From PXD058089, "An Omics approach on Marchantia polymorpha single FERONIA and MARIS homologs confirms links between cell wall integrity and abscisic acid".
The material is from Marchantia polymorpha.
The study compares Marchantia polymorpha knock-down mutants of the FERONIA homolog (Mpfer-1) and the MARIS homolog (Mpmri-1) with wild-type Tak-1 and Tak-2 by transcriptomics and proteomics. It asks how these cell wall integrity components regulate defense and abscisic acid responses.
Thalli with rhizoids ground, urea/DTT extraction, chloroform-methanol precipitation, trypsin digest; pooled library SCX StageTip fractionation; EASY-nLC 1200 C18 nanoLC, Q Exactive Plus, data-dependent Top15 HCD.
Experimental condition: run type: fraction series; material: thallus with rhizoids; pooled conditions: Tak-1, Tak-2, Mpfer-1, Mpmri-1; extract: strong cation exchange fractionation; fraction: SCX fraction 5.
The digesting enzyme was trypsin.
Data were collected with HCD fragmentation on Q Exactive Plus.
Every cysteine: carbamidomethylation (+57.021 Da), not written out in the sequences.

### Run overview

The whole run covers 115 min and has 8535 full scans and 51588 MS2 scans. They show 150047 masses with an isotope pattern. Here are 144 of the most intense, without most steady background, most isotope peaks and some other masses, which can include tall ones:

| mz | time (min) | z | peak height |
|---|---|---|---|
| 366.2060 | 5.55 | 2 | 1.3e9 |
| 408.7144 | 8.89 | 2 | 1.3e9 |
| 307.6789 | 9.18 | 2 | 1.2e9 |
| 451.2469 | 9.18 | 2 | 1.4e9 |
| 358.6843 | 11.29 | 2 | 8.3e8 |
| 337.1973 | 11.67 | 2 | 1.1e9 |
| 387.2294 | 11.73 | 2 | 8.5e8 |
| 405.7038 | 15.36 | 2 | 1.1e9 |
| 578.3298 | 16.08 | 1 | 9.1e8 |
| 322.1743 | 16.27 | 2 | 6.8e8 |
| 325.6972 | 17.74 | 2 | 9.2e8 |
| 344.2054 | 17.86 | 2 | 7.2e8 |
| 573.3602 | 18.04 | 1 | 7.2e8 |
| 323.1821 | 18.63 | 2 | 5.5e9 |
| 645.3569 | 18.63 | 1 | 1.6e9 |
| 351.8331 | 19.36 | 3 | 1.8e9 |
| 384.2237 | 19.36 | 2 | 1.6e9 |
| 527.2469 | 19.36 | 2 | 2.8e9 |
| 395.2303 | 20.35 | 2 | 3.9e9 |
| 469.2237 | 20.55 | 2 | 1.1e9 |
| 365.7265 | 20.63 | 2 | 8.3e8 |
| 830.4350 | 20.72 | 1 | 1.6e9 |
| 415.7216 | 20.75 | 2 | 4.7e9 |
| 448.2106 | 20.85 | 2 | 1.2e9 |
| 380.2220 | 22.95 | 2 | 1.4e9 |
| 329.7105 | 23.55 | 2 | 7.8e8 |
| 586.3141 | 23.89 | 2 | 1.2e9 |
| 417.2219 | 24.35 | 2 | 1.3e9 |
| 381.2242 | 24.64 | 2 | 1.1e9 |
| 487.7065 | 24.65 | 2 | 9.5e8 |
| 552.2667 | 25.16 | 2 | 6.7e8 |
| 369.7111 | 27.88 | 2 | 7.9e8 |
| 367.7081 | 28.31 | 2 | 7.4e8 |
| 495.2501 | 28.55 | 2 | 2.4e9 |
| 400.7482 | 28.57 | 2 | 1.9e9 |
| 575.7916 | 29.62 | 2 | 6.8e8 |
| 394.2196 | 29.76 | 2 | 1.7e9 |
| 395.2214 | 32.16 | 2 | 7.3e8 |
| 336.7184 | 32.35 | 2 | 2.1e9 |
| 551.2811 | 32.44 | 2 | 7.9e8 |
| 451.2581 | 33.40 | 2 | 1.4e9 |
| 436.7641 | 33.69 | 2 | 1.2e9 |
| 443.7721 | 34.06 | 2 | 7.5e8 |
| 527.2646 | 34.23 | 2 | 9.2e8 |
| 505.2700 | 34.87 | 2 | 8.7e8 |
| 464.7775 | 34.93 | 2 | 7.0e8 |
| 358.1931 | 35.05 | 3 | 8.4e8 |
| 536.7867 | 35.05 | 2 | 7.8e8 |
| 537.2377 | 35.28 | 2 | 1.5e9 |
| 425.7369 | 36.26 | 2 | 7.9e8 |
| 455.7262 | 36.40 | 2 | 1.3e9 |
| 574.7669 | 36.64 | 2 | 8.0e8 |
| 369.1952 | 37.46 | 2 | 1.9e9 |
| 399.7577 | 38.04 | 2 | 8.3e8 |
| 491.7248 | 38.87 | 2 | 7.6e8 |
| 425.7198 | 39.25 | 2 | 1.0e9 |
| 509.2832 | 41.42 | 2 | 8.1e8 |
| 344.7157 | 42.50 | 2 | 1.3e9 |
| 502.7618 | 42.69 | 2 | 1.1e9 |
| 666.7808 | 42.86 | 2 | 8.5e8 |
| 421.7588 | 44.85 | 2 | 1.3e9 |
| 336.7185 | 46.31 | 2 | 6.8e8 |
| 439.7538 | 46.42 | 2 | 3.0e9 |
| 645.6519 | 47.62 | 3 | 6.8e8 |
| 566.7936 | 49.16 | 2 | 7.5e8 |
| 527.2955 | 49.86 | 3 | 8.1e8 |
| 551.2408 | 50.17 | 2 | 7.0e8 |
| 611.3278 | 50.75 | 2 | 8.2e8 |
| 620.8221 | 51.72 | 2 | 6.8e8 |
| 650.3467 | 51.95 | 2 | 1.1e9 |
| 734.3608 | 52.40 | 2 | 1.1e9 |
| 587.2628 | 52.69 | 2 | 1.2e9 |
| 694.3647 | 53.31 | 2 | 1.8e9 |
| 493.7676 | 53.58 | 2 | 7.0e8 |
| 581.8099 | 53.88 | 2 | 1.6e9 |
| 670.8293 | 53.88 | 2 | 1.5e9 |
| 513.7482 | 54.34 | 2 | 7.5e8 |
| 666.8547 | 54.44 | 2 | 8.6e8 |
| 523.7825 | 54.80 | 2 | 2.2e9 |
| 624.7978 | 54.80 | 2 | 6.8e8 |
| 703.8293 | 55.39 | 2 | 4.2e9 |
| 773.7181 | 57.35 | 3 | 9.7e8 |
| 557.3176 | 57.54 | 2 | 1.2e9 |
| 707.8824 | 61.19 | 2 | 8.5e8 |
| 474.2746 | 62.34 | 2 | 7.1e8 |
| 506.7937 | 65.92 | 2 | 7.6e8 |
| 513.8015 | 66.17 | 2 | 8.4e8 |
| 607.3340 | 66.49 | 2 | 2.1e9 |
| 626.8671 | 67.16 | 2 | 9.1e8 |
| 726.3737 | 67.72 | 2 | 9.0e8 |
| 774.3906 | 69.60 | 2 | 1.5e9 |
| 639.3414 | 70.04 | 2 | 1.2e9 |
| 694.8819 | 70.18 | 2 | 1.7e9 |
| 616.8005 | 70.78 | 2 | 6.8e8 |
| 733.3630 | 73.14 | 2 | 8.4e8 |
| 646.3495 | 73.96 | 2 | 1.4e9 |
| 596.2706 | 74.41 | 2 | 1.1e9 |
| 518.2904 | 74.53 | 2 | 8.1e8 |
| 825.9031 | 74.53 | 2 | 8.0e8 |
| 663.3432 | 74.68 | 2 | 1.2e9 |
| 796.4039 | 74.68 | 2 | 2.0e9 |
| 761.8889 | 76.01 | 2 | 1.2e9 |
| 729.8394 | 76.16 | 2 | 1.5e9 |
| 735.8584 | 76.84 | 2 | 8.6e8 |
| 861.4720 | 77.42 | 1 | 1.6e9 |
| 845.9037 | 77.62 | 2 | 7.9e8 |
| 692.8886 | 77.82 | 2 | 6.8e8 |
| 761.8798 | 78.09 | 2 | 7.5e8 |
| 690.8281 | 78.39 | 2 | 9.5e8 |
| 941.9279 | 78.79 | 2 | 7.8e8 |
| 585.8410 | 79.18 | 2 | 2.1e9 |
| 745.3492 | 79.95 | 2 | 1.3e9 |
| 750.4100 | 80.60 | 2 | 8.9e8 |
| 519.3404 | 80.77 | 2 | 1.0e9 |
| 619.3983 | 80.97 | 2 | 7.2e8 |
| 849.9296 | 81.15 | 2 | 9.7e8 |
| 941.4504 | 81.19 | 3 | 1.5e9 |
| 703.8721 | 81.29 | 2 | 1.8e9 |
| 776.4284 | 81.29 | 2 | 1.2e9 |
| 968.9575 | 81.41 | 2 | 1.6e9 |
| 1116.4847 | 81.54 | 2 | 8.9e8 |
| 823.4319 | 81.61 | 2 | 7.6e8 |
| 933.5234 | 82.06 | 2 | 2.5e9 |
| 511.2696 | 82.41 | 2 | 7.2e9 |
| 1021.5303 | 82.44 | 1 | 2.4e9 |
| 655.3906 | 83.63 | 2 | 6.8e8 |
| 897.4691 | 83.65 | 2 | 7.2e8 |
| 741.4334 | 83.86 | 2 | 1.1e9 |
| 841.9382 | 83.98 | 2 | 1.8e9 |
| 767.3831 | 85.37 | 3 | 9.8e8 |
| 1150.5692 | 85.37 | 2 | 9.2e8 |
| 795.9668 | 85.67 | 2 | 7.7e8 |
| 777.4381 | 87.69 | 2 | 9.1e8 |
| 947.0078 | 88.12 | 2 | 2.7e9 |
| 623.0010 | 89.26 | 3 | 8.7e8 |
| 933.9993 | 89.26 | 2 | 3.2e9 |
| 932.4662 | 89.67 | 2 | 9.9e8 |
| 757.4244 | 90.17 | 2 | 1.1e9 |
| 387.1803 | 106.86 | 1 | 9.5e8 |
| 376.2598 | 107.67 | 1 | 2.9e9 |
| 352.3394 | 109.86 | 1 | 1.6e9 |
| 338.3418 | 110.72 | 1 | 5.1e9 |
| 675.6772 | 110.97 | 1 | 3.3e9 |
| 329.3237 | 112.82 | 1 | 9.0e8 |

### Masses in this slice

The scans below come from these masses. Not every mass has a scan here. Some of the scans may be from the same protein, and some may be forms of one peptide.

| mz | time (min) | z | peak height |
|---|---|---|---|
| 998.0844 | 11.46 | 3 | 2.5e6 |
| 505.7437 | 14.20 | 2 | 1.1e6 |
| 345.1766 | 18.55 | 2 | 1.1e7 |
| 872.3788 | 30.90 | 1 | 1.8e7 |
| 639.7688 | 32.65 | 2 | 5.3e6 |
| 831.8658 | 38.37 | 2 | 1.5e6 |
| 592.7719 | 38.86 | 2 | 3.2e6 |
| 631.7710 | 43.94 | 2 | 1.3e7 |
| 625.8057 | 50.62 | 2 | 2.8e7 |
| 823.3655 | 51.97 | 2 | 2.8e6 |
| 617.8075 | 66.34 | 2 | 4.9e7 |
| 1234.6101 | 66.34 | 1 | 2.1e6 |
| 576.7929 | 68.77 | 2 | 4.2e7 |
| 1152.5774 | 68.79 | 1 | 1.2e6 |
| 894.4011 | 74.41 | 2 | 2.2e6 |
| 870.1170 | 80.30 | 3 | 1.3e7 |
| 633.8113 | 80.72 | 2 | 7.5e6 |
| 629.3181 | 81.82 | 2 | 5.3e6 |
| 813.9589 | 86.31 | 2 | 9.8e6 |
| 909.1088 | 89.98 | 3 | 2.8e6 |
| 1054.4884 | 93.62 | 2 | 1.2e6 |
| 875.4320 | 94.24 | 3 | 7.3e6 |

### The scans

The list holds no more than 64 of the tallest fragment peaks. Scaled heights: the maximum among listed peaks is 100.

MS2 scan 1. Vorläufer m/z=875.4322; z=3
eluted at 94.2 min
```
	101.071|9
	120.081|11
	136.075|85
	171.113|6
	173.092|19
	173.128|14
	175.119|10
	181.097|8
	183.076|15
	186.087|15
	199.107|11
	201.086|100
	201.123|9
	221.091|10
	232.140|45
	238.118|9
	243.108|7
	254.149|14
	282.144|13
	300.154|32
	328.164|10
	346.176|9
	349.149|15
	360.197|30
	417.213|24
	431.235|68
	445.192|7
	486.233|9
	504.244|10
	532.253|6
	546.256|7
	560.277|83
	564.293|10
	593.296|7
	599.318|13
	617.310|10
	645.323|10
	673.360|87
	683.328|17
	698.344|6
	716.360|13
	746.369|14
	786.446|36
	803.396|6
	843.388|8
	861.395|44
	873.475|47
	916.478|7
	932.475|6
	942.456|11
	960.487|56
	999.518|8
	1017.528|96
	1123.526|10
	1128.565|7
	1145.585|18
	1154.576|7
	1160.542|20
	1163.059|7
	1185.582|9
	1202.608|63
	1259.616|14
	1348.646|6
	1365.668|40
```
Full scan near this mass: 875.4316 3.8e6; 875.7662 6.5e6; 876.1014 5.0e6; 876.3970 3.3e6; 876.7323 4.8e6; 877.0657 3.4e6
What each peak is: {"y1": 175.119, "y2": 232.140, "y3": 360.197, "y4": 431.235, "y5": 560.277, "y6": 673.360, "y7": 786.446, "y8": 873.475, "y10": 1017.528, "y11": 1145.585, "y12": 1202.608, "y13": 1365.668, "y22++": 1163.059, "b2": 201.086, "b3": 300.154, "b6": 645.323, "b7": 716.360, "b8": 803.396, "b9": 916.478, "b11": 1160.542, "b12": 1259.616, "y10-H2O": 999.518, "y11-NH3": 1128.565, "y11-H2O++": 564.293, "y12-NH3": 1185.582, "y12-NH3++": 593.296, "y13-NH3": 1348.646, "b2-H2O": 183.076, "b3-H2O": 282.144, "b7-H2O": 698.344, "a2": 173.092, "internal AV": 171.113, "internal SL-CO": 173.128, "internal PT-H2O": 181.097, "internal GQ": 186.087, "internal PT": 199.107, "internal SL": 201.123, "internal YG": 221.091, "internal GQG": 243.108, "internal PTF-H2O": 328.164, "internal PTF": 346.176, "internal YGQ": 349.149, "internal PTFA": 417.213, "internal SLED": 445.192, "internal PTFAS": 504.244, "imm. Q": 101.071, "imm. F": 120.081, "imm. Y": 136.075}
Likeliest peptide: EAVPTFASLEDVYGQGSSLLEAQGR
Reliability: 0.99
Protein: Galactokinase (AXG93_2062s1390, A0A176VDW8)

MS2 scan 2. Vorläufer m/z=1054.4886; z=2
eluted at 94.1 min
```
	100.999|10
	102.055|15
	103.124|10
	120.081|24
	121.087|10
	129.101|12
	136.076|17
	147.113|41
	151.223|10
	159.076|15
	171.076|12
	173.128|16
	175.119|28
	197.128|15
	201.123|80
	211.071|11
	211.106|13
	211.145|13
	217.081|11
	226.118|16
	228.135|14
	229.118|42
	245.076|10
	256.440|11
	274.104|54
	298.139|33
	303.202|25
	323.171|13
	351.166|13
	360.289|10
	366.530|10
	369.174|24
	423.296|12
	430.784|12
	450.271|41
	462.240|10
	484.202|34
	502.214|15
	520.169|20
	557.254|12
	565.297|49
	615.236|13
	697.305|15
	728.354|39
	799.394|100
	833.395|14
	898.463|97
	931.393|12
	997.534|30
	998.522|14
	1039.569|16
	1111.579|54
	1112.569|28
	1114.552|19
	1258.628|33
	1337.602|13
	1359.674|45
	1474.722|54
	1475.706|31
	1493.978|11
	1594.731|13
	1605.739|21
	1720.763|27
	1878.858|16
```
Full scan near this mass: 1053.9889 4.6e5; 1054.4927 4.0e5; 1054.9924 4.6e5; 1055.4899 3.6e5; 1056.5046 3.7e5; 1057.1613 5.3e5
What each peak is: {"y1": 147.113, "y3": 303.202, "y4": 450.271, "y5": 565.297, "y6": 728.354, "y7": 799.394, "y8": 898.463, "y9": 997.534, "y10": 1111.579, "y11": 1258.628, "y12": 1359.674, "y13": 1474.722, "y14": 1605.739, "y15": 1720.763, "y17": 1878.858, "b2": 229.118, "b5": 502.214, "y1-H2O": 129.101, "b2-H2O": 211.106, "b3-H2O": 298.139, "b4-H2O": 369.174, "b5-H2O": 484.202, "b6-H2O": 615.236, "a1": 102.055, "a2": 201.123, "internal SA": 159.076, "internal DT": 217.081, "internal SAD": 274.104, "imm. F": 120.081, "imm. Y": 136.076}
Likeliest peptide: EVSADMDTFNVVAYDFGVK at M+1
Reliability: 0.99
Protein: Carbamoyl phosphate synthase small chain, chloroplastic (AXG93_3846s1130, A0A176VJ68)

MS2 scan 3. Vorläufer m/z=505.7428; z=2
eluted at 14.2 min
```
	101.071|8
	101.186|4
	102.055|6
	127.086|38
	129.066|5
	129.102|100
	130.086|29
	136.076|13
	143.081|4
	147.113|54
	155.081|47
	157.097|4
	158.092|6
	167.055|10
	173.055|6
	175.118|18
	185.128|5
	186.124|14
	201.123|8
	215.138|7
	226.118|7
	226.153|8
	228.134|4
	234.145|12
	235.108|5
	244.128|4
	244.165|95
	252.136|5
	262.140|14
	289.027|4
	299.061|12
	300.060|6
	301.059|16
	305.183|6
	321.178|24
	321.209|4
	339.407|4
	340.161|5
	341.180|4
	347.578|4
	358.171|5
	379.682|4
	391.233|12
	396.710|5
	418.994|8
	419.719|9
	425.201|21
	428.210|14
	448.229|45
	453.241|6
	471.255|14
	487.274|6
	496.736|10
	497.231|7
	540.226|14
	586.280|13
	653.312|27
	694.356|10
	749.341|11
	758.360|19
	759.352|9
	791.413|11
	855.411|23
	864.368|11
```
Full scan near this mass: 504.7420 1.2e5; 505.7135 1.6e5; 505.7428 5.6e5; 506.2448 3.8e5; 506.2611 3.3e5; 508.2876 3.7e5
What each peak is: {"y1": 147.113, "y2": 262.140, "y3": 425.201, "y4": 540.226, "y5": 653.312, "y7++": 419.719, "y8++": 448.229, "b2": 173.055, "b4": 358.171, "b5": 471.255, "b6": 586.280, "b7": 749.341, "b8": 864.368, "y1-H2O": 129.102, "y1-NH3": 130.086, "y2-H2O": 244.128, "b4-H2O": 340.161, "b5-H2O": 453.241, "parent-H2O++": 496.736, "parent-NH3++": 497.231, "imm. Y": 136.076}
Likeliest peptide: DGGKIDYDK
Reliability: 0.99
Protein: Tryptophan--tRNA ligase, cytoplasmic (AXG93_333s1200, A0A176VRN9)

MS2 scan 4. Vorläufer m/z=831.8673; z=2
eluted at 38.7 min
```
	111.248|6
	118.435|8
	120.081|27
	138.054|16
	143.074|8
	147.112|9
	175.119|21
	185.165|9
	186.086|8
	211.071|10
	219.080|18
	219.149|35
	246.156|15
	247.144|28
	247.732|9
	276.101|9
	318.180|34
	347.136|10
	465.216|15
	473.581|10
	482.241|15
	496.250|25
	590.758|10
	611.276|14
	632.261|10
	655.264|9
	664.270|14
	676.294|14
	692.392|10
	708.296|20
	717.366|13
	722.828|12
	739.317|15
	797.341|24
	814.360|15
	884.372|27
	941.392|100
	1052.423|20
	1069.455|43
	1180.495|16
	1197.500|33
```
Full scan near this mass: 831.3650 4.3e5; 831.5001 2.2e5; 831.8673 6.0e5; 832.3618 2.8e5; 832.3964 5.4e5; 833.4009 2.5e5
What each peak is: {"y1": 175.119, "y2": 246.156, "y4": 496.250, "y5": 611.276, "y7": 797.341, "y8": 884.372, "y9": 941.392, "y10": 1069.455, "y11": 1197.500, "y13++": 708.296, "b2": 247.144, "b3": 318.180, "b4": 465.216, "y10-NH3": 1052.423, "y11-NH3": 1180.495, "y12-NH3++": 664.270, "y13-CH4SO++": 676.294, "a2": 219.149, "internal QG": 186.086, "internal AM(+15.99)": 219.080, "internal M(+15.99)Q": 276.101, "internal AM(+15.99)Q": 347.136, "imm. F": 120.081}
Likeliest peptide: VFAM(+15.99)QQGSGEDSYAR at M+1
Reliability: 0.99
Protein: Uncharacterized protein (Mp_4g06660, A0AAF6B742)

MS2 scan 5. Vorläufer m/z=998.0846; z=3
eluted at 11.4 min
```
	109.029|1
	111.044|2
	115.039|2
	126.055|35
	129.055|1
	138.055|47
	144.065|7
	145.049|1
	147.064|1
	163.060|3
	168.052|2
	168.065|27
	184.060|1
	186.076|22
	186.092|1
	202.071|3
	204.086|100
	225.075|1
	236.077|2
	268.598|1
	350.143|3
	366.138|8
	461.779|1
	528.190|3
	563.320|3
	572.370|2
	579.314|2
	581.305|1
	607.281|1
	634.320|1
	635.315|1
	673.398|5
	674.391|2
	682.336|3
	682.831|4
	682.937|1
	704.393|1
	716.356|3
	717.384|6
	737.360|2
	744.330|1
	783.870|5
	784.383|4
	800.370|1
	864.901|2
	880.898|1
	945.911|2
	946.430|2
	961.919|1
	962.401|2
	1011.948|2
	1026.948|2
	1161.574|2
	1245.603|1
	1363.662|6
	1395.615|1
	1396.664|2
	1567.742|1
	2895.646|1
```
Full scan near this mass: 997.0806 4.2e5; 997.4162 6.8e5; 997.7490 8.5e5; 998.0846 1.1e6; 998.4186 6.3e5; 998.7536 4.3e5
What each peak is: nothing assigned
Likeliest peptide: no peptide assigned

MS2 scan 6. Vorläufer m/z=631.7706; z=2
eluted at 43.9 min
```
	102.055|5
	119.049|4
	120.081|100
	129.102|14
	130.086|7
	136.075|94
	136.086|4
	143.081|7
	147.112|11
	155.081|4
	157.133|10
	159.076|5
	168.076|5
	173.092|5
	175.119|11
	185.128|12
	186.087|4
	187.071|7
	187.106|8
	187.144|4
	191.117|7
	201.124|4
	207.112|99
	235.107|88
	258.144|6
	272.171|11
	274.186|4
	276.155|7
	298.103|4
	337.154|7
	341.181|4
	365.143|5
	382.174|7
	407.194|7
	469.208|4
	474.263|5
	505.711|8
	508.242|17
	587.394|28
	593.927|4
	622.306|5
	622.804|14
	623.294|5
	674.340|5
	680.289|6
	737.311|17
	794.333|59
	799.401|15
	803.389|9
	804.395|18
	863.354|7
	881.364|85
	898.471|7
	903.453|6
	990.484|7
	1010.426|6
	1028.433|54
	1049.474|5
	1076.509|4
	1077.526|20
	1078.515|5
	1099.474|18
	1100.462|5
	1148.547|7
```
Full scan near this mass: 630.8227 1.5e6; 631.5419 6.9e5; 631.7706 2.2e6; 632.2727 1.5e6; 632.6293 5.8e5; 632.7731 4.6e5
What each peak is: {"y1": 147.112, "y2": 276.155, "y3": 407.194, "y4": 508.242, "y6": 680.289, "y7": 737.311, "y8": 794.333, "y9": 881.364, "y10": 1028.433, "y11": 1099.474, "b2": 235.107, "b3": 382.174, "b4": 469.208, "y1-H2O": 129.102, "y1-NH3": 130.086, "y2-H2O": 258.144, "y9-H2O": 863.354, "y10-H2O": 1010.426, "y10-H2O++": 505.711, "a2": 207.112, "imm. E": 102.055, "imm. F": 120.081, "imm. Y": 136.075}
Likeliest peptide: YAFSGGGDTMEK
Reliability: 0.99
Protein: Tryptophan--tRNA ligase, cytoplasmic (AXG93_333s1200, A0A176VRN9)

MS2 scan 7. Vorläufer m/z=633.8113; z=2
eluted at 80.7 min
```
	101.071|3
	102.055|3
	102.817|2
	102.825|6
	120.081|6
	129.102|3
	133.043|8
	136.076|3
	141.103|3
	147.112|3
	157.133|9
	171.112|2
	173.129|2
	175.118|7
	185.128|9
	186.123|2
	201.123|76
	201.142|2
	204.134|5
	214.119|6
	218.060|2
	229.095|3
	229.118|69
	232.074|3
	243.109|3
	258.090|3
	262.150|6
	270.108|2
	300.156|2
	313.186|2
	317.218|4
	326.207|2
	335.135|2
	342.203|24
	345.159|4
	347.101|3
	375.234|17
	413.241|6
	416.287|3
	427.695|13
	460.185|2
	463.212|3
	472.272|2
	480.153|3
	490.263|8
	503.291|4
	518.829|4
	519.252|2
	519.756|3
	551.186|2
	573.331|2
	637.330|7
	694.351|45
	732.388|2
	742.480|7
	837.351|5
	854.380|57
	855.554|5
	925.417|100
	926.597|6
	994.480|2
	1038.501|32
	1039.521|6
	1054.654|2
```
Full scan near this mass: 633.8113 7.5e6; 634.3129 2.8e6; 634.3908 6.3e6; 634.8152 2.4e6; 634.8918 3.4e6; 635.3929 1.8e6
What each peak is: {"y1": 175.118, "y2": 262.150, "y3": 375.234, "y4": 490.263, "y5": 637.330, "y6": 694.351, "y7": 854.380, "y7++": 427.695, "y8": 925.417, "y8++": 463.212, "y9": 1038.501, "y9++": 519.756, "b2": 229.118, "b3": 342.203, "b4": 413.241, "y7-NH3": 837.351, "a2": 201.123, "internal IA-CO": 157.133, "internal IA": 185.128, "internal CG": 218.060, "internal AC": 232.074, "internal IAC": 345.159, "internal CGFD": 480.153, "imm. F": 120.081, "imm. C(cam)": 133.043}
Likeliest peptide: DIIACGFDISR
Reliability: 0.99
Protein: Tryptophan--tRNA ligase, cytoplasmic (AXG93_333s1200, A0A176VRN9)

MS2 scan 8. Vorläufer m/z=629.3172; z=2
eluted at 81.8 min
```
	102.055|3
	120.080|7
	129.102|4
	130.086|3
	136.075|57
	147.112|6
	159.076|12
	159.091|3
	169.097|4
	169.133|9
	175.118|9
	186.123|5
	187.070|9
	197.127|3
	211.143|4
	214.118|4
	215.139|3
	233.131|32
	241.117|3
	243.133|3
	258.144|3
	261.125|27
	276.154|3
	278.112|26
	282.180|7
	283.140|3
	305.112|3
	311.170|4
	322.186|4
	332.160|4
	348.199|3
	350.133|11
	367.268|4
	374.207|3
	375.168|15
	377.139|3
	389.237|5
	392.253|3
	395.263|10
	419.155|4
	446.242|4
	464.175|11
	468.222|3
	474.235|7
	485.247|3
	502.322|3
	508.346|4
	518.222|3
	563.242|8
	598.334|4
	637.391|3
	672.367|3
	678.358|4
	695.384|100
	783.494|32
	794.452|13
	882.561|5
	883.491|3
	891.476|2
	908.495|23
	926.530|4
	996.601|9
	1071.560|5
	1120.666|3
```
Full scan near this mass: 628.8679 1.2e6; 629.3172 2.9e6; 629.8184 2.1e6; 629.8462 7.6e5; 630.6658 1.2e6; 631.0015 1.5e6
What each peak is: {"y1": 175.118, "y2": 322.186, "y3": 485.247, "y4": 598.334, "y5": 695.384, "y5++": 348.199, "y6": 794.452, "y7": 908.495, "y8": 1071.560, "b2": 187.070, "b3": 350.133, "b4": 464.175, "b5": 563.242, "y3-NH3": 468.222, "y5-NH3": 678.358, "y7-NH3": 891.476, "y7-NH3++": 446.242, "a2": 159.076, "internal VP-CO": 169.133, "internal NV-CO": 186.123, "internal VP": 197.127, "internal PL": 211.143, "internal NV": 214.118, "internal YN": 278.112, "internal NVP": 311.170, "internal PLY": 374.207, "imm. F": 120.080, "imm. Y": 136.075}
Likeliest peptide: DAYNVPLYFR
Reliability: 0.99
Protein: Uncharacterized protein (Mp_4g06660, A0AAF6B742)
Probable second peptide in the scan: M(+15.99)LNVPALIIEK (2+, m/z 628.87): y1 147.112, b2 261.125, y2 276.154, b3 375.168, y3 389.237, b4 474.235, y4 502.322, y7 783.494, y8 882.561, y9 996.601

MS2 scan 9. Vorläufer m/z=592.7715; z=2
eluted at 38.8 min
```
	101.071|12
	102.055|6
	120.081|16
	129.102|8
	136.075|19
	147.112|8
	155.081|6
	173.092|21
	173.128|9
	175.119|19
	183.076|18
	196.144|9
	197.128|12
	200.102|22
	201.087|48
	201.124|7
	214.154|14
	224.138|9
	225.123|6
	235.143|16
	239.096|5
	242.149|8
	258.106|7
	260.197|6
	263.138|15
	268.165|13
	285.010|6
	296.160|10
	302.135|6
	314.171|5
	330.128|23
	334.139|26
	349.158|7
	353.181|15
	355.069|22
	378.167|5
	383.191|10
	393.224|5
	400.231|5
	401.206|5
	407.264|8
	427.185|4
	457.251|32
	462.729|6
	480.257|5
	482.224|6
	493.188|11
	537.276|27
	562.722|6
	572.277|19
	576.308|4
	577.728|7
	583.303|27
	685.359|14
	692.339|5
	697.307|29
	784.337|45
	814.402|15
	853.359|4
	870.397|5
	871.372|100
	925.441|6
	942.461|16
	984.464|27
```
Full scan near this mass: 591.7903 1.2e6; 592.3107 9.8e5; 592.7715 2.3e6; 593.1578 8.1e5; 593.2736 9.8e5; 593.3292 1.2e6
What each peak is: {"y1": 175.119, "y3": 393.224, "y4": 480.257, "y5": 537.276, "y6": 697.307, "y6++": 349.158, "y7": 784.337, "y8": 871.372, "y9": 984.464, "b2": 201.087, "b3": 314.171, "b4": 401.206, "y8-H2O": 853.359, "y8-H2O++": 427.185, "b2-H2O": 183.076, "b3-H2O": 296.160, "b4-H2O": 383.191, "a1": 102.055, "a2": 173.092, "internal IS-CO": 173.128, "internal IS": 201.124, "imm. F": 120.081}
Likeliest peptide: EAISSCGSAFR
Reliability: 0.99
Protein: Uncharacterized protein (Mp_4g06660, A0AAF6B742)
Probable second peptide in the scan: QLQELDGPGAR (2+, m/z 592.31): b2 242.149, y4 400.231, y5 457.251, y6 572.277, y7 685.359, y8 814.402, y9 942.461

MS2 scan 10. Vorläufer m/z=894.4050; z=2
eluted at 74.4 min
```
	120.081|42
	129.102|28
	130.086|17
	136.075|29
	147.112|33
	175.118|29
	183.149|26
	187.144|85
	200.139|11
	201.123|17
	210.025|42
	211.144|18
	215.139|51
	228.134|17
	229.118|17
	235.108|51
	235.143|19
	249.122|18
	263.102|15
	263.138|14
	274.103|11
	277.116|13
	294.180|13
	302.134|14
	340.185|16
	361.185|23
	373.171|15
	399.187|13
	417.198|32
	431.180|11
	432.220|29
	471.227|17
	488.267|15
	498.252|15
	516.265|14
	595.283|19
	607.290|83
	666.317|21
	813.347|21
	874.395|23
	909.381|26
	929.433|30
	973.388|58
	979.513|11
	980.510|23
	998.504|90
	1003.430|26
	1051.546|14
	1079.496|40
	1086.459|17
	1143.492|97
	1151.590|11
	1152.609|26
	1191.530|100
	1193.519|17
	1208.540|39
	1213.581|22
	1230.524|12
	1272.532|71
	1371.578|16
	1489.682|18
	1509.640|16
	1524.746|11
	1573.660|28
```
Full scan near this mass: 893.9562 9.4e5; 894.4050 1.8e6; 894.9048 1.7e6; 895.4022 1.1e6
What each peak is: {"y1": 175.118, "y3": 361.185, "y4": 432.220, "y5": 595.283, "y6": 666.317, "y7": 813.347, "y8": 973.388, "y9": 1086.459, "y10": 1143.492, "y11": 1272.532, "y14": 1573.660, "b2": 215.139, "b4": 417.198, "b5": 516.265, "b11": 1193.519, "y8-CH4SO": 909.381, "y10-CH4SO": 1079.496, "y11-CH4SO": 1208.540, "b4-H2O": 399.187, "b5-H2O": 498.252, "a2": 187.144, "a5": 488.267, "internal SDV": 302.134, "internal SDVE": 431.180, "imm. Y": 136.075}
Likeliest peptide: TLSDVEGLCM(+15.99)AYAGER
Reliability: 0.99
Protein: Galactokinase (AXG93_2062s1390, A0A176VDW8)

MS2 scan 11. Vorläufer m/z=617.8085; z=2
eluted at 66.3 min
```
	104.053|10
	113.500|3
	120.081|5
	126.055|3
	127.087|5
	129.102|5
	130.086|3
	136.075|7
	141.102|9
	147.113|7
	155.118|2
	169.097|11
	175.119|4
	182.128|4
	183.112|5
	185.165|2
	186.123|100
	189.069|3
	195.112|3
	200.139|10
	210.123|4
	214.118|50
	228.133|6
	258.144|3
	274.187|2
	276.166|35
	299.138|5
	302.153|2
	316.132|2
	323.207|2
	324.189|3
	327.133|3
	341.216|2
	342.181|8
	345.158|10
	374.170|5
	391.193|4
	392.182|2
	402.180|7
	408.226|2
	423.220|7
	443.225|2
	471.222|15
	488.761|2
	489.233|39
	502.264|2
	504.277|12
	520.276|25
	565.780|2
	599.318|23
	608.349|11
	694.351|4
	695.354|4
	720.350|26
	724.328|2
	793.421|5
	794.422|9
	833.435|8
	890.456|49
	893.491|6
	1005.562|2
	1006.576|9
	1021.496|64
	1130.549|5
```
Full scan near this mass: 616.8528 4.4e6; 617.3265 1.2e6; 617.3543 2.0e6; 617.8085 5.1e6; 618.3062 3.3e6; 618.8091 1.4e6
What each peak is: {"y1": 175.119, "y2": 276.166, "y3": 391.193, "y4": 504.277, "y6": 720.350, "y7": 833.435, "y8": 890.456, "y9": 1021.496, "b2": 214.118, "b3": 345.158, "b4": 402.180, "y3-NH3": 374.170, "a2": 186.123, "internal MG": 189.069, "internal MGI": 302.153, "imm. M": 104.053}
Likeliest peptide: NVMGITDIDTR
Reliability: 0.99
Protein: Carbamoyl phosphate synthase small chain, chloroplastic (AXG93_3846s1130, A0A176VJ68)

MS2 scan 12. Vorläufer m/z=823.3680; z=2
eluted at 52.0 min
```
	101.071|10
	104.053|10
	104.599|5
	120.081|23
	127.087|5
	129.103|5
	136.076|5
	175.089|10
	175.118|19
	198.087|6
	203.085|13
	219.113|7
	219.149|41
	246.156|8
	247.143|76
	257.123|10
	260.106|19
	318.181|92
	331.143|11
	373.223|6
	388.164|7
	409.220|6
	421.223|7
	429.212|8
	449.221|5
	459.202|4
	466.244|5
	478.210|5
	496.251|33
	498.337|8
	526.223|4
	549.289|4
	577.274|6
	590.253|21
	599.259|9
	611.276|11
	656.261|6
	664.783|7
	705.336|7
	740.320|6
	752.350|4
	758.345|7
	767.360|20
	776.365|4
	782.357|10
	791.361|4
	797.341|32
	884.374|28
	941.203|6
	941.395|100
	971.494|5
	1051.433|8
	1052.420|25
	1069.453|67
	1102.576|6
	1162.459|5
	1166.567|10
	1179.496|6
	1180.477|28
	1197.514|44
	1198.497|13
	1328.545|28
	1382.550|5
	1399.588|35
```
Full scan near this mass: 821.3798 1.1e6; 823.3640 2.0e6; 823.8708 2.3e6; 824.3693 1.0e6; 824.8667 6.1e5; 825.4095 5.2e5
What each peak is: {"y1": 175.118, "y2": 246.156, "y3": 409.220, "y4": 496.251, "y5": 611.276, "y6": 740.320, "y7": 797.341, "y8": 884.374, "y9": 941.395, "y10": 1069.453, "y11": 1197.514, "y11++": 599.259, "y12": 1328.545, "y12++": 664.783, "y13": 1399.588, "b2": 247.143, "b3": 318.181, "b4": 449.221, "b5": 577.274, "b6": 705.336, "y10-H2O": 1051.433, "y10-NH3": 1052.420, "y10-H2O++": 526.223, "y11-H2O": 1179.496, "y11-NH3": 1180.477, "y11-H2O++": 590.253, "y12-NH3++": 656.261, "a2": 219.149, "a4": 421.223, "internal AM-CO": 175.089, "internal AM": 203.085, "internal FA": 219.113, "internal QQ": 257.123, "internal MQ": 260.106, "internal AMQ": 331.143, "internal MQQ": 388.164, "internal AMQQ": 459.202, "internal FAMQ": 478.210, "imm. Q": 101.071, "imm. M": 104.053, "imm. F": 120.081, "imm. Y": 136.076}
Likeliest peptide: VFAMQQGSGEDSYAR
Reliability: 0.99
Protein: Uncharacterized protein (Mp_4g06660, A0AAF6B742)

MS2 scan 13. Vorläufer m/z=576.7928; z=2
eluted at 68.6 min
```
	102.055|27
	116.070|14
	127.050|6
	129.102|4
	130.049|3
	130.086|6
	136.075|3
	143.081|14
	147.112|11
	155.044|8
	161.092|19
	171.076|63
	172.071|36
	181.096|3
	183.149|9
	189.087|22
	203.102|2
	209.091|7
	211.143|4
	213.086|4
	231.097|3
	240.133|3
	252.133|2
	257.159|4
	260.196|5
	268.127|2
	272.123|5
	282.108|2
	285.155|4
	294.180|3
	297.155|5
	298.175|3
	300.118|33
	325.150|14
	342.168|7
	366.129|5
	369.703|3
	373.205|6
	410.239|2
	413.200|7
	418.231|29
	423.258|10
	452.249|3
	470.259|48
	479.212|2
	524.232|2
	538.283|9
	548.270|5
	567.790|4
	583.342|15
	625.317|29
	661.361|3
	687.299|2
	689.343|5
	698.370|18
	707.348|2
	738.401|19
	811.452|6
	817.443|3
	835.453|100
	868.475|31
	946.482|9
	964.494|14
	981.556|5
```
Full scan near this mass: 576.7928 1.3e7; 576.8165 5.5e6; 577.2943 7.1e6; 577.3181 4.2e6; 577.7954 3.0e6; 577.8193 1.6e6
What each peak is: {"y1": 147.112, "y2": 260.196, "y3": 423.258, "y4": 538.283, "y5": 625.317, "y6": 738.401, "y6++": 369.703, "y7": 835.453, "y7++": 418.231, "y8": 964.494, "b2": 189.087, "y1-H2O": 129.102, "y1-NH3": 130.086, "y7-H2O": 817.443, "y8-H2O": 946.482, "b2-H2O": 171.076, "b3-H2O": 300.118, "a2": 161.092, "parent-H2O++": 567.790, "internal PL-CO": 183.149, "internal TE-CO": 203.102, "internal PL": 211.143, "internal TE-H2O": 213.086, "internal TE": 231.097, "internal PLS": 298.175, "internal SDY": 366.129, "internal PLSD": 413.200, "internal LSDY": 479.212, "imm. E": 102.055, "imm. Y": 136.075}
Likeliest peptide: STEPLSDYLK
Reliability: 0.99
Protein: Carbamoyl phosphate synthase small chain, chloroplastic (AXG93_3846s1130, A0A176VJ68)
Probable second peptide in the scan: GNLGIDLPPEK (2+, m/z 576.82): b2 172.071, b3 285.155, y3 373.205, y4 470.259, y5 583.342, y6 698.370, y7 811.452, y8 868.475, y9 981.556

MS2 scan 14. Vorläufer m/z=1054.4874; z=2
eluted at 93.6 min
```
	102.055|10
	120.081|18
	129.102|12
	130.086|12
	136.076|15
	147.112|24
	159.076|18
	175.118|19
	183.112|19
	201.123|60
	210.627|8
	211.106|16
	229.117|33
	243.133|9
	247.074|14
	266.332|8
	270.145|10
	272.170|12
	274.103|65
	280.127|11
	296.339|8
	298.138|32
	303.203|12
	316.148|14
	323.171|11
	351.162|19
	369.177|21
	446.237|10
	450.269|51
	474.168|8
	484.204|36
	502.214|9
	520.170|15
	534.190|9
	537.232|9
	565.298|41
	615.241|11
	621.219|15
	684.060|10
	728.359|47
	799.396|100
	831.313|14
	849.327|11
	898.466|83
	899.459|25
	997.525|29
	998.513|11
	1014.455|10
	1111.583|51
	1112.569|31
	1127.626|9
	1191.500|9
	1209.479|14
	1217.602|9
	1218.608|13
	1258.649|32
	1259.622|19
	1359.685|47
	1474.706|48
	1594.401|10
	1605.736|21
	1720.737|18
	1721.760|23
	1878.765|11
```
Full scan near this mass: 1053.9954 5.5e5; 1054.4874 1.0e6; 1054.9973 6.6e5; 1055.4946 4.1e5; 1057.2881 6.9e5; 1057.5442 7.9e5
What each peak is: {"y1": 147.112, "y3": 303.203, "y4": 450.269, "y5": 565.298, "y6": 728.359, "y7": 799.396, "y8": 898.466, "y9": 997.525, "y10": 1111.583, "y11": 1258.649, "y12": 1359.685, "y13": 1474.706, "y14": 1605.736, "b2": 229.117, "b3": 316.148, "b5": 502.214, "b8": 849.327, "y1-H2O": 129.102, "y1-NH3": 130.086, "b2-H2O": 211.106, "b3-H2O": 298.138, "b4-H2O": 369.177, "b5-H2O": 484.204, "b6-H2O": 615.241, "b8-H2O": 831.313, "b11-H2O": 1191.500, "a1": 102.055, "a2": 201.123, "internal SA": 159.076, "internal DM": 247.074, "internal SAD": 274.103, "imm. F": 120.081, "imm. Y": 136.076}
Likeliest peptide: EVSADMDTFNVVAYDFGVK at M+1
Reliability: 0.99
Protein: Carbamoyl phosphate synthase small chain, chloroplastic (AXG93_3846s1130, A0A176VJ68)

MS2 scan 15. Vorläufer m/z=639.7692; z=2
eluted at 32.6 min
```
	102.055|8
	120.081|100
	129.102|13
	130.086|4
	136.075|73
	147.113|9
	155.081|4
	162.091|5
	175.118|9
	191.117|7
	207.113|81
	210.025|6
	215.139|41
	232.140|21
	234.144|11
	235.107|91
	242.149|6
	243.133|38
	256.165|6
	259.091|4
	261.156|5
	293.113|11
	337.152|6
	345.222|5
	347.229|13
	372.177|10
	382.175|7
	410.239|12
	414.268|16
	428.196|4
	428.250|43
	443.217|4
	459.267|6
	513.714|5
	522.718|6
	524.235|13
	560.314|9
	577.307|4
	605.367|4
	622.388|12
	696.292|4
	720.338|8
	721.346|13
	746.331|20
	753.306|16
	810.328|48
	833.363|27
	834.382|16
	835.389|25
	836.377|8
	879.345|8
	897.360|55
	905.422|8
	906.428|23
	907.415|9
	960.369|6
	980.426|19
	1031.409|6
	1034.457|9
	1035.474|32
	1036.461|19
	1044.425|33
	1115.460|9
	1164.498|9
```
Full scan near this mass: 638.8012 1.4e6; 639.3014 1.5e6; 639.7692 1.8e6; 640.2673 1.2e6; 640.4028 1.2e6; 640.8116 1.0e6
Relative to scan 6, this peptide measures about 16.00 Da heavier. The peaks in common include scan 6's b2, b3 and y1. Shifted by that mass: that scan's y4 to 524.235, y6 to 696.292, y7 to 753.306, y8 to 810.328, y9 to 897.360.
What each peak is: {"y1": 147.113, "y4": 524.235, "y6": 696.292, "y7": 753.306, "y8": 810.328, "y9": 897.360, "y10": 1044.425, "y10++": 522.718, "y11": 1115.460, "b2": 235.107, "b3": 382.175, "y1-H2O": 129.102, "y1-NH3": 130.086, "y8-CH4SO": 746.331, "y9-CH4SO": 833.363, "y9-H2O": 879.345, "y10-CH4SO": 980.426, "y10-H2O++": 513.714, "a2": 207.113, "imm. E": 102.055, "imm. F": 120.081, "imm. Y": 136.075}
Likeliest peptide: YAFSGGGDTM(+15.99)EK
Reliability: 0.99
Protein: Tryptophan--tRNA ligase, cytoplasmic (AXG93_333s1200, A0A176VRN9)
Probable second peptide in the scan: LEEANCTNIGR (2+, m/z 638.80): y1 175.118, y2 232.140, b2 243.133, y3 345.222, b3 372.177, y4 459.267, y5 560.314, y7 834.382, y8 905.422

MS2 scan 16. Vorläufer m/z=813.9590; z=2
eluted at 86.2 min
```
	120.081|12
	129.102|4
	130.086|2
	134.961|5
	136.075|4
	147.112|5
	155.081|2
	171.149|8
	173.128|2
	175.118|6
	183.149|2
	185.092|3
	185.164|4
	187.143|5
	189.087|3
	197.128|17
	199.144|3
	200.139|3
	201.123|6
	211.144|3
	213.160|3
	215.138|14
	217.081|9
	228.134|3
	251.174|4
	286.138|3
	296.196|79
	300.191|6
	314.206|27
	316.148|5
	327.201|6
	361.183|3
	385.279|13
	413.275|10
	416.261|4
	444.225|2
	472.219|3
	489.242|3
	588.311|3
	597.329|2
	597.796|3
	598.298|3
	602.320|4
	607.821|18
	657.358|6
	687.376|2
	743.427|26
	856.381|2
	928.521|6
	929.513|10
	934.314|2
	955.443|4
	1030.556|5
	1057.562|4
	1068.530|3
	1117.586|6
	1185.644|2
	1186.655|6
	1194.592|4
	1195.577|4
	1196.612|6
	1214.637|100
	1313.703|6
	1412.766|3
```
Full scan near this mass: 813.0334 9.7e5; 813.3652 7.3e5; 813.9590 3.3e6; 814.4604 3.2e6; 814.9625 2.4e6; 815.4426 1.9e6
What each peak is: {"y1": 147.112, "y7": 743.427, "y8": 929.513, "y9": 1030.556, "y10": 1117.586, "y11": 1214.637, "y11++": 607.821, "y12": 1313.703, "y12++": 657.358, "y13": 1412.766, "b2": 215.138, "b3": 314.206, "b4": 413.275, "y1-H2O": 129.102, "y1-NH3": 130.086, "b2-H2O": 197.128, "b3-H2O": 296.196, "a2": 187.143, "a4": 385.279, "internal VV-CO": 171.149, "internal TV-CO": 173.128, "internal PS": 185.092, "internal VL-CO": 185.164, "internal ST": 189.087, "internal VV": 199.144, "internal TV": 201.123, "internal VL": 213.160, "internal SE": 217.081, "internal PST": 286.138, "internal TVV": 300.191, "internal SEV": 316.148, "internal PSTW": 472.219}
Likeliest peptide: ITVVPSTWPASEVLK
Reliability: 0.99
Protein: Carbamoyl phosphate synthase small chain, chloroplastic (AXG93_3846s1130, A0A176VJ68)

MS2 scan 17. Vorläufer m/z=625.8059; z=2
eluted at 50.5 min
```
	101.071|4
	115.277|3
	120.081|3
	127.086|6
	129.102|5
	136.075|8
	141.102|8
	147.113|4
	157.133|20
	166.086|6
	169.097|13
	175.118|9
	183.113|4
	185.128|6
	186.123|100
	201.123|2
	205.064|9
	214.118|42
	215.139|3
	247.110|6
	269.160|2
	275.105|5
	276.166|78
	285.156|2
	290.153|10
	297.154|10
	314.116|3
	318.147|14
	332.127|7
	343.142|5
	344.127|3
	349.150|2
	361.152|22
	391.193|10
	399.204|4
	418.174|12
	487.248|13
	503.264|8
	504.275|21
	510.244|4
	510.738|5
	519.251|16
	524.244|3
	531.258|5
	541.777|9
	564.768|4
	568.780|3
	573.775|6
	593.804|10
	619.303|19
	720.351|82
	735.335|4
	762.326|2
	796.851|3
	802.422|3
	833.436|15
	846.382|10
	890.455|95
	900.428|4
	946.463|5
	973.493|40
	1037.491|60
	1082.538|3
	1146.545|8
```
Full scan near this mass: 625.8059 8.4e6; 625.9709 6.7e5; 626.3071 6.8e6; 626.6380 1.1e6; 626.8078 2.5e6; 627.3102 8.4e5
Relative to scan 11, the neutral mass is about 15.99 Da heavier. Recurring here: scan 11's b2, y1, y2, y3, y4, y6, y7 and y8. Moved by the same mass: that scan's b3 to 361.152, b4 to 418.174, y9 to 1037.491.
What each peak is: {"y1": 175.118, "y2": 276.166, "y3": 391.193, "y4": 504.275, "y5": 619.303, "y6": 720.351, "y7": 833.436, "y8": 890.455, "y9": 1037.491, "y9++": 519.251, "y10++": 568.780, "b2": 214.118, "b3": 361.152, "b4": 418.174, "b5": 531.258, "y4-NH3": 487.248, "y9-CH4SO": 973.493, "y9-H2O++": 510.244, "y9-NH3++": 510.738, "b3-CH4SO": 297.154, "b3-H2O": 343.142, "b3-NH3": 344.127, "a2": 186.123, "a5": 503.264, "parent-CH4SO++": 593.804, "internal M(+15.99)G": 205.064, "internal IT": 215.139, "internal VM(+15.99)": 247.110, "internal M(+15.99)GI": 318.147}
Likeliest peptide: NVM(+15.99)GITDIDTR
Reliability: 0.99
Protein: Carbamoyl phosphate synthase small chain, chloroplastic (AXG93_3846s1130, A0A176VJ68)

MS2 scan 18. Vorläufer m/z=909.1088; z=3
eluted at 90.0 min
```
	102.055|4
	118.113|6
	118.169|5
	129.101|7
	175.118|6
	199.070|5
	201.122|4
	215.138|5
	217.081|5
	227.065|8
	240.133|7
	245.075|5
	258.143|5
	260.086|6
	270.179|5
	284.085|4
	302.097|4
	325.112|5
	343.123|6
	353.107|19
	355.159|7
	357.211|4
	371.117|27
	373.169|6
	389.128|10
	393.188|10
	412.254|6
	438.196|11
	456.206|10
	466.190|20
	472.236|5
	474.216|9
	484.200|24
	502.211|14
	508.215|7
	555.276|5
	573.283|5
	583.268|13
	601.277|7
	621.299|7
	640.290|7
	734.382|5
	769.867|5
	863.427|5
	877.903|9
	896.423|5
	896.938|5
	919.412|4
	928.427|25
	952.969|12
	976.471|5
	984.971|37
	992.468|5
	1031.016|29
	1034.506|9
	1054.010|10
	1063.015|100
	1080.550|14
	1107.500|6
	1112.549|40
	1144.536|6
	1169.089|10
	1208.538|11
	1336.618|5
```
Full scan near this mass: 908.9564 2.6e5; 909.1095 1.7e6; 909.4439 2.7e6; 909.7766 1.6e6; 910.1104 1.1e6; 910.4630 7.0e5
What each peak is: {"y1": 175.118, "y3": 393.188, "y4": 508.215, "y5": 621.299, "y6": 734.382, "y7": 863.427, "y8": 992.468, "y9": 1107.500, "y10": 1208.538, "y13++": 769.867, "y15++": 877.903, "y16++": 928.427, "y17++": 984.971, "y18++": 1034.506, "y19++": 1063.015, "y20++": 1112.549, "y21++": 1169.089, "b2": 245.075, "b3": 302.097, "b4": 389.128, "b5": 502.211, "b6": 601.277, "y10-CH4SO": 1144.536, "y16-CH4SO++": 896.423, "y17-CH4SO++": 952.969, "y19-CH4SO++": 1031.016, "y19-H2O++": 1054.010, "y20-CH4SO++": 1080.550, "b2-H2O": 227.065, "b3-H2O": 284.085, "b4-H2O": 371.117, "b5-H2O": 484.200, "b6-H2O": 583.268, "b7-H2O": 640.290, "a1": 102.055, "a2": 217.081, "a5": 474.216, "a6": 573.283, "internal SL": 201.122, "internal LT": 215.138, "internal GSL-H2O": 240.133, "internal GSL": 258.143, "internal DGS": 260.086, "internal LVG": 270.179, "internal GSLV": 357.211, "internal DGSL": 373.169}
Likeliest peptide: EDGSLVGVLTTDTTKTDEEILDM(+15.99)AR
Reliability: 0.99
Protein: Carbamoyl phosphate synthase small chain, chloroplastic (AXG93_3846s1130, A0A176VJ68)

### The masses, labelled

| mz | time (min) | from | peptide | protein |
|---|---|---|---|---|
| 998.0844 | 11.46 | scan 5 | unknown | - |
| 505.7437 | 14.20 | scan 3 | DGGKIDYDK | Tryptophan--tRNA ligase, cytoplasmic (A0A176VRN9) |
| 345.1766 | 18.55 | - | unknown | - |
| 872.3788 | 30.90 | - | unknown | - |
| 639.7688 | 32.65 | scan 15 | YAFSGGGDTM(+15.99)EK | Tryptophan--tRNA ligase, cytoplasmic (A0A176VRN9) |
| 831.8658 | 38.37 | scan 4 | VFAM(+15.99)QQGSGEDSYAR at M+1 | Uncharacterized protein (A0AAF6B742) |
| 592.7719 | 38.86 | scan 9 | EAISSCGSAFR | Uncharacterized protein (A0AAF6B742) |
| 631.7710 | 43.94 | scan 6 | YAFSGGGDTMEK | Tryptophan--tRNA ligase, cytoplasmic (A0A176VRN9) |
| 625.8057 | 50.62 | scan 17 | NVM(+15.99)GITDIDTR | Carbamoyl phosphate synthase small chain, chloroplastic (A0A176VJ68) |
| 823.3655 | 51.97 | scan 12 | VFAMQQGSGEDSYAR | Uncharacterized protein (A0AAF6B742) |
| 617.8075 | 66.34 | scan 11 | NVMGITDIDTR | Carbamoyl phosphate synthase small chain, chloroplastic (A0A176VJ68) |
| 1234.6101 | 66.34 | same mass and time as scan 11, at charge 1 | NVMGITDIDTR | Carbamoyl phosphate synthase small chain, chloroplastic (A0A176VJ68) |
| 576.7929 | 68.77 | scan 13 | STEPLSDYLK | Carbamoyl phosphate synthase small chain, chloroplastic (A0A176VJ68) |
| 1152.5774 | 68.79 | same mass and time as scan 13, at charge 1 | STEPLSDYLK | Carbamoyl phosphate synthase small chain, chloroplastic (A0A176VJ68) |
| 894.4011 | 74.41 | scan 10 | TLSDVEGLCM(+15.99)AYAGER | Galactokinase (A0A176VDW8) |
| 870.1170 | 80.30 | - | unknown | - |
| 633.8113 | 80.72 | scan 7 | DIIACGFDISR | Tryptophan--tRNA ligase, cytoplasmic (A0A176VRN9) |
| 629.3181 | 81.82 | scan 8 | DAYNVPLYFR | Uncharacterized protein (A0AAF6B742) |
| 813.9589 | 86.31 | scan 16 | ITVVPSTWPASEVLK | Carbamoyl phosphate synthase small chain, chloroplastic (A0A176VJ68) |
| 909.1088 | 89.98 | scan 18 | EDGSLVGVLTTDTTKTDEEILDM(+15.99)AR | Carbamoyl phosphate synthase small chain, chloroplastic (A0A176VJ68) |
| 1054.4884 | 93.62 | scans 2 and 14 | EVSADMDTFNVVAYDFGVK at M+1 | Carbamoyl phosphate synthase small chain, chloroplastic (A0A176VJ68) |
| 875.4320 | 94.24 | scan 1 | EAVPTFASLEDVYGQGSSLLEAQGR | Galactokinase (A0A176VDW8) |

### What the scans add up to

- Scans 1 and 10: 2 peptides of Galactokinase (AXG93_2062s1390, A0A176VDW8). These scans cover residues 115-139 and 409-424 of its 612 residues.
- Scans 2, 11, 13, 14, 16, 17 and 18: 5 peptides of Carbamoyl phosphate synthase small chain, chloroplastic (AXG93_3846s1130, A0A176VJ68). These scans cover residues 168-177, 180-190, 198-222, 256-274 and 288-302 of its 453 residues.
- Scans 3, 6, 7 and 15: 3 peptides of Tryptophan--tRNA ligase, cytoplasmic (AXG93_333s1200, A0A176VRN9). These scans cover residues 45-53, 172-182 and 324-335 of its 420 residues.
- Scans 4, 8, 9 and 12: 3 peptides of Uncharacterized protein (Mp_4g06660, A0AAF6B742). These scans cover residues 16-30, 274-283 and 290-300 of its 394 residues.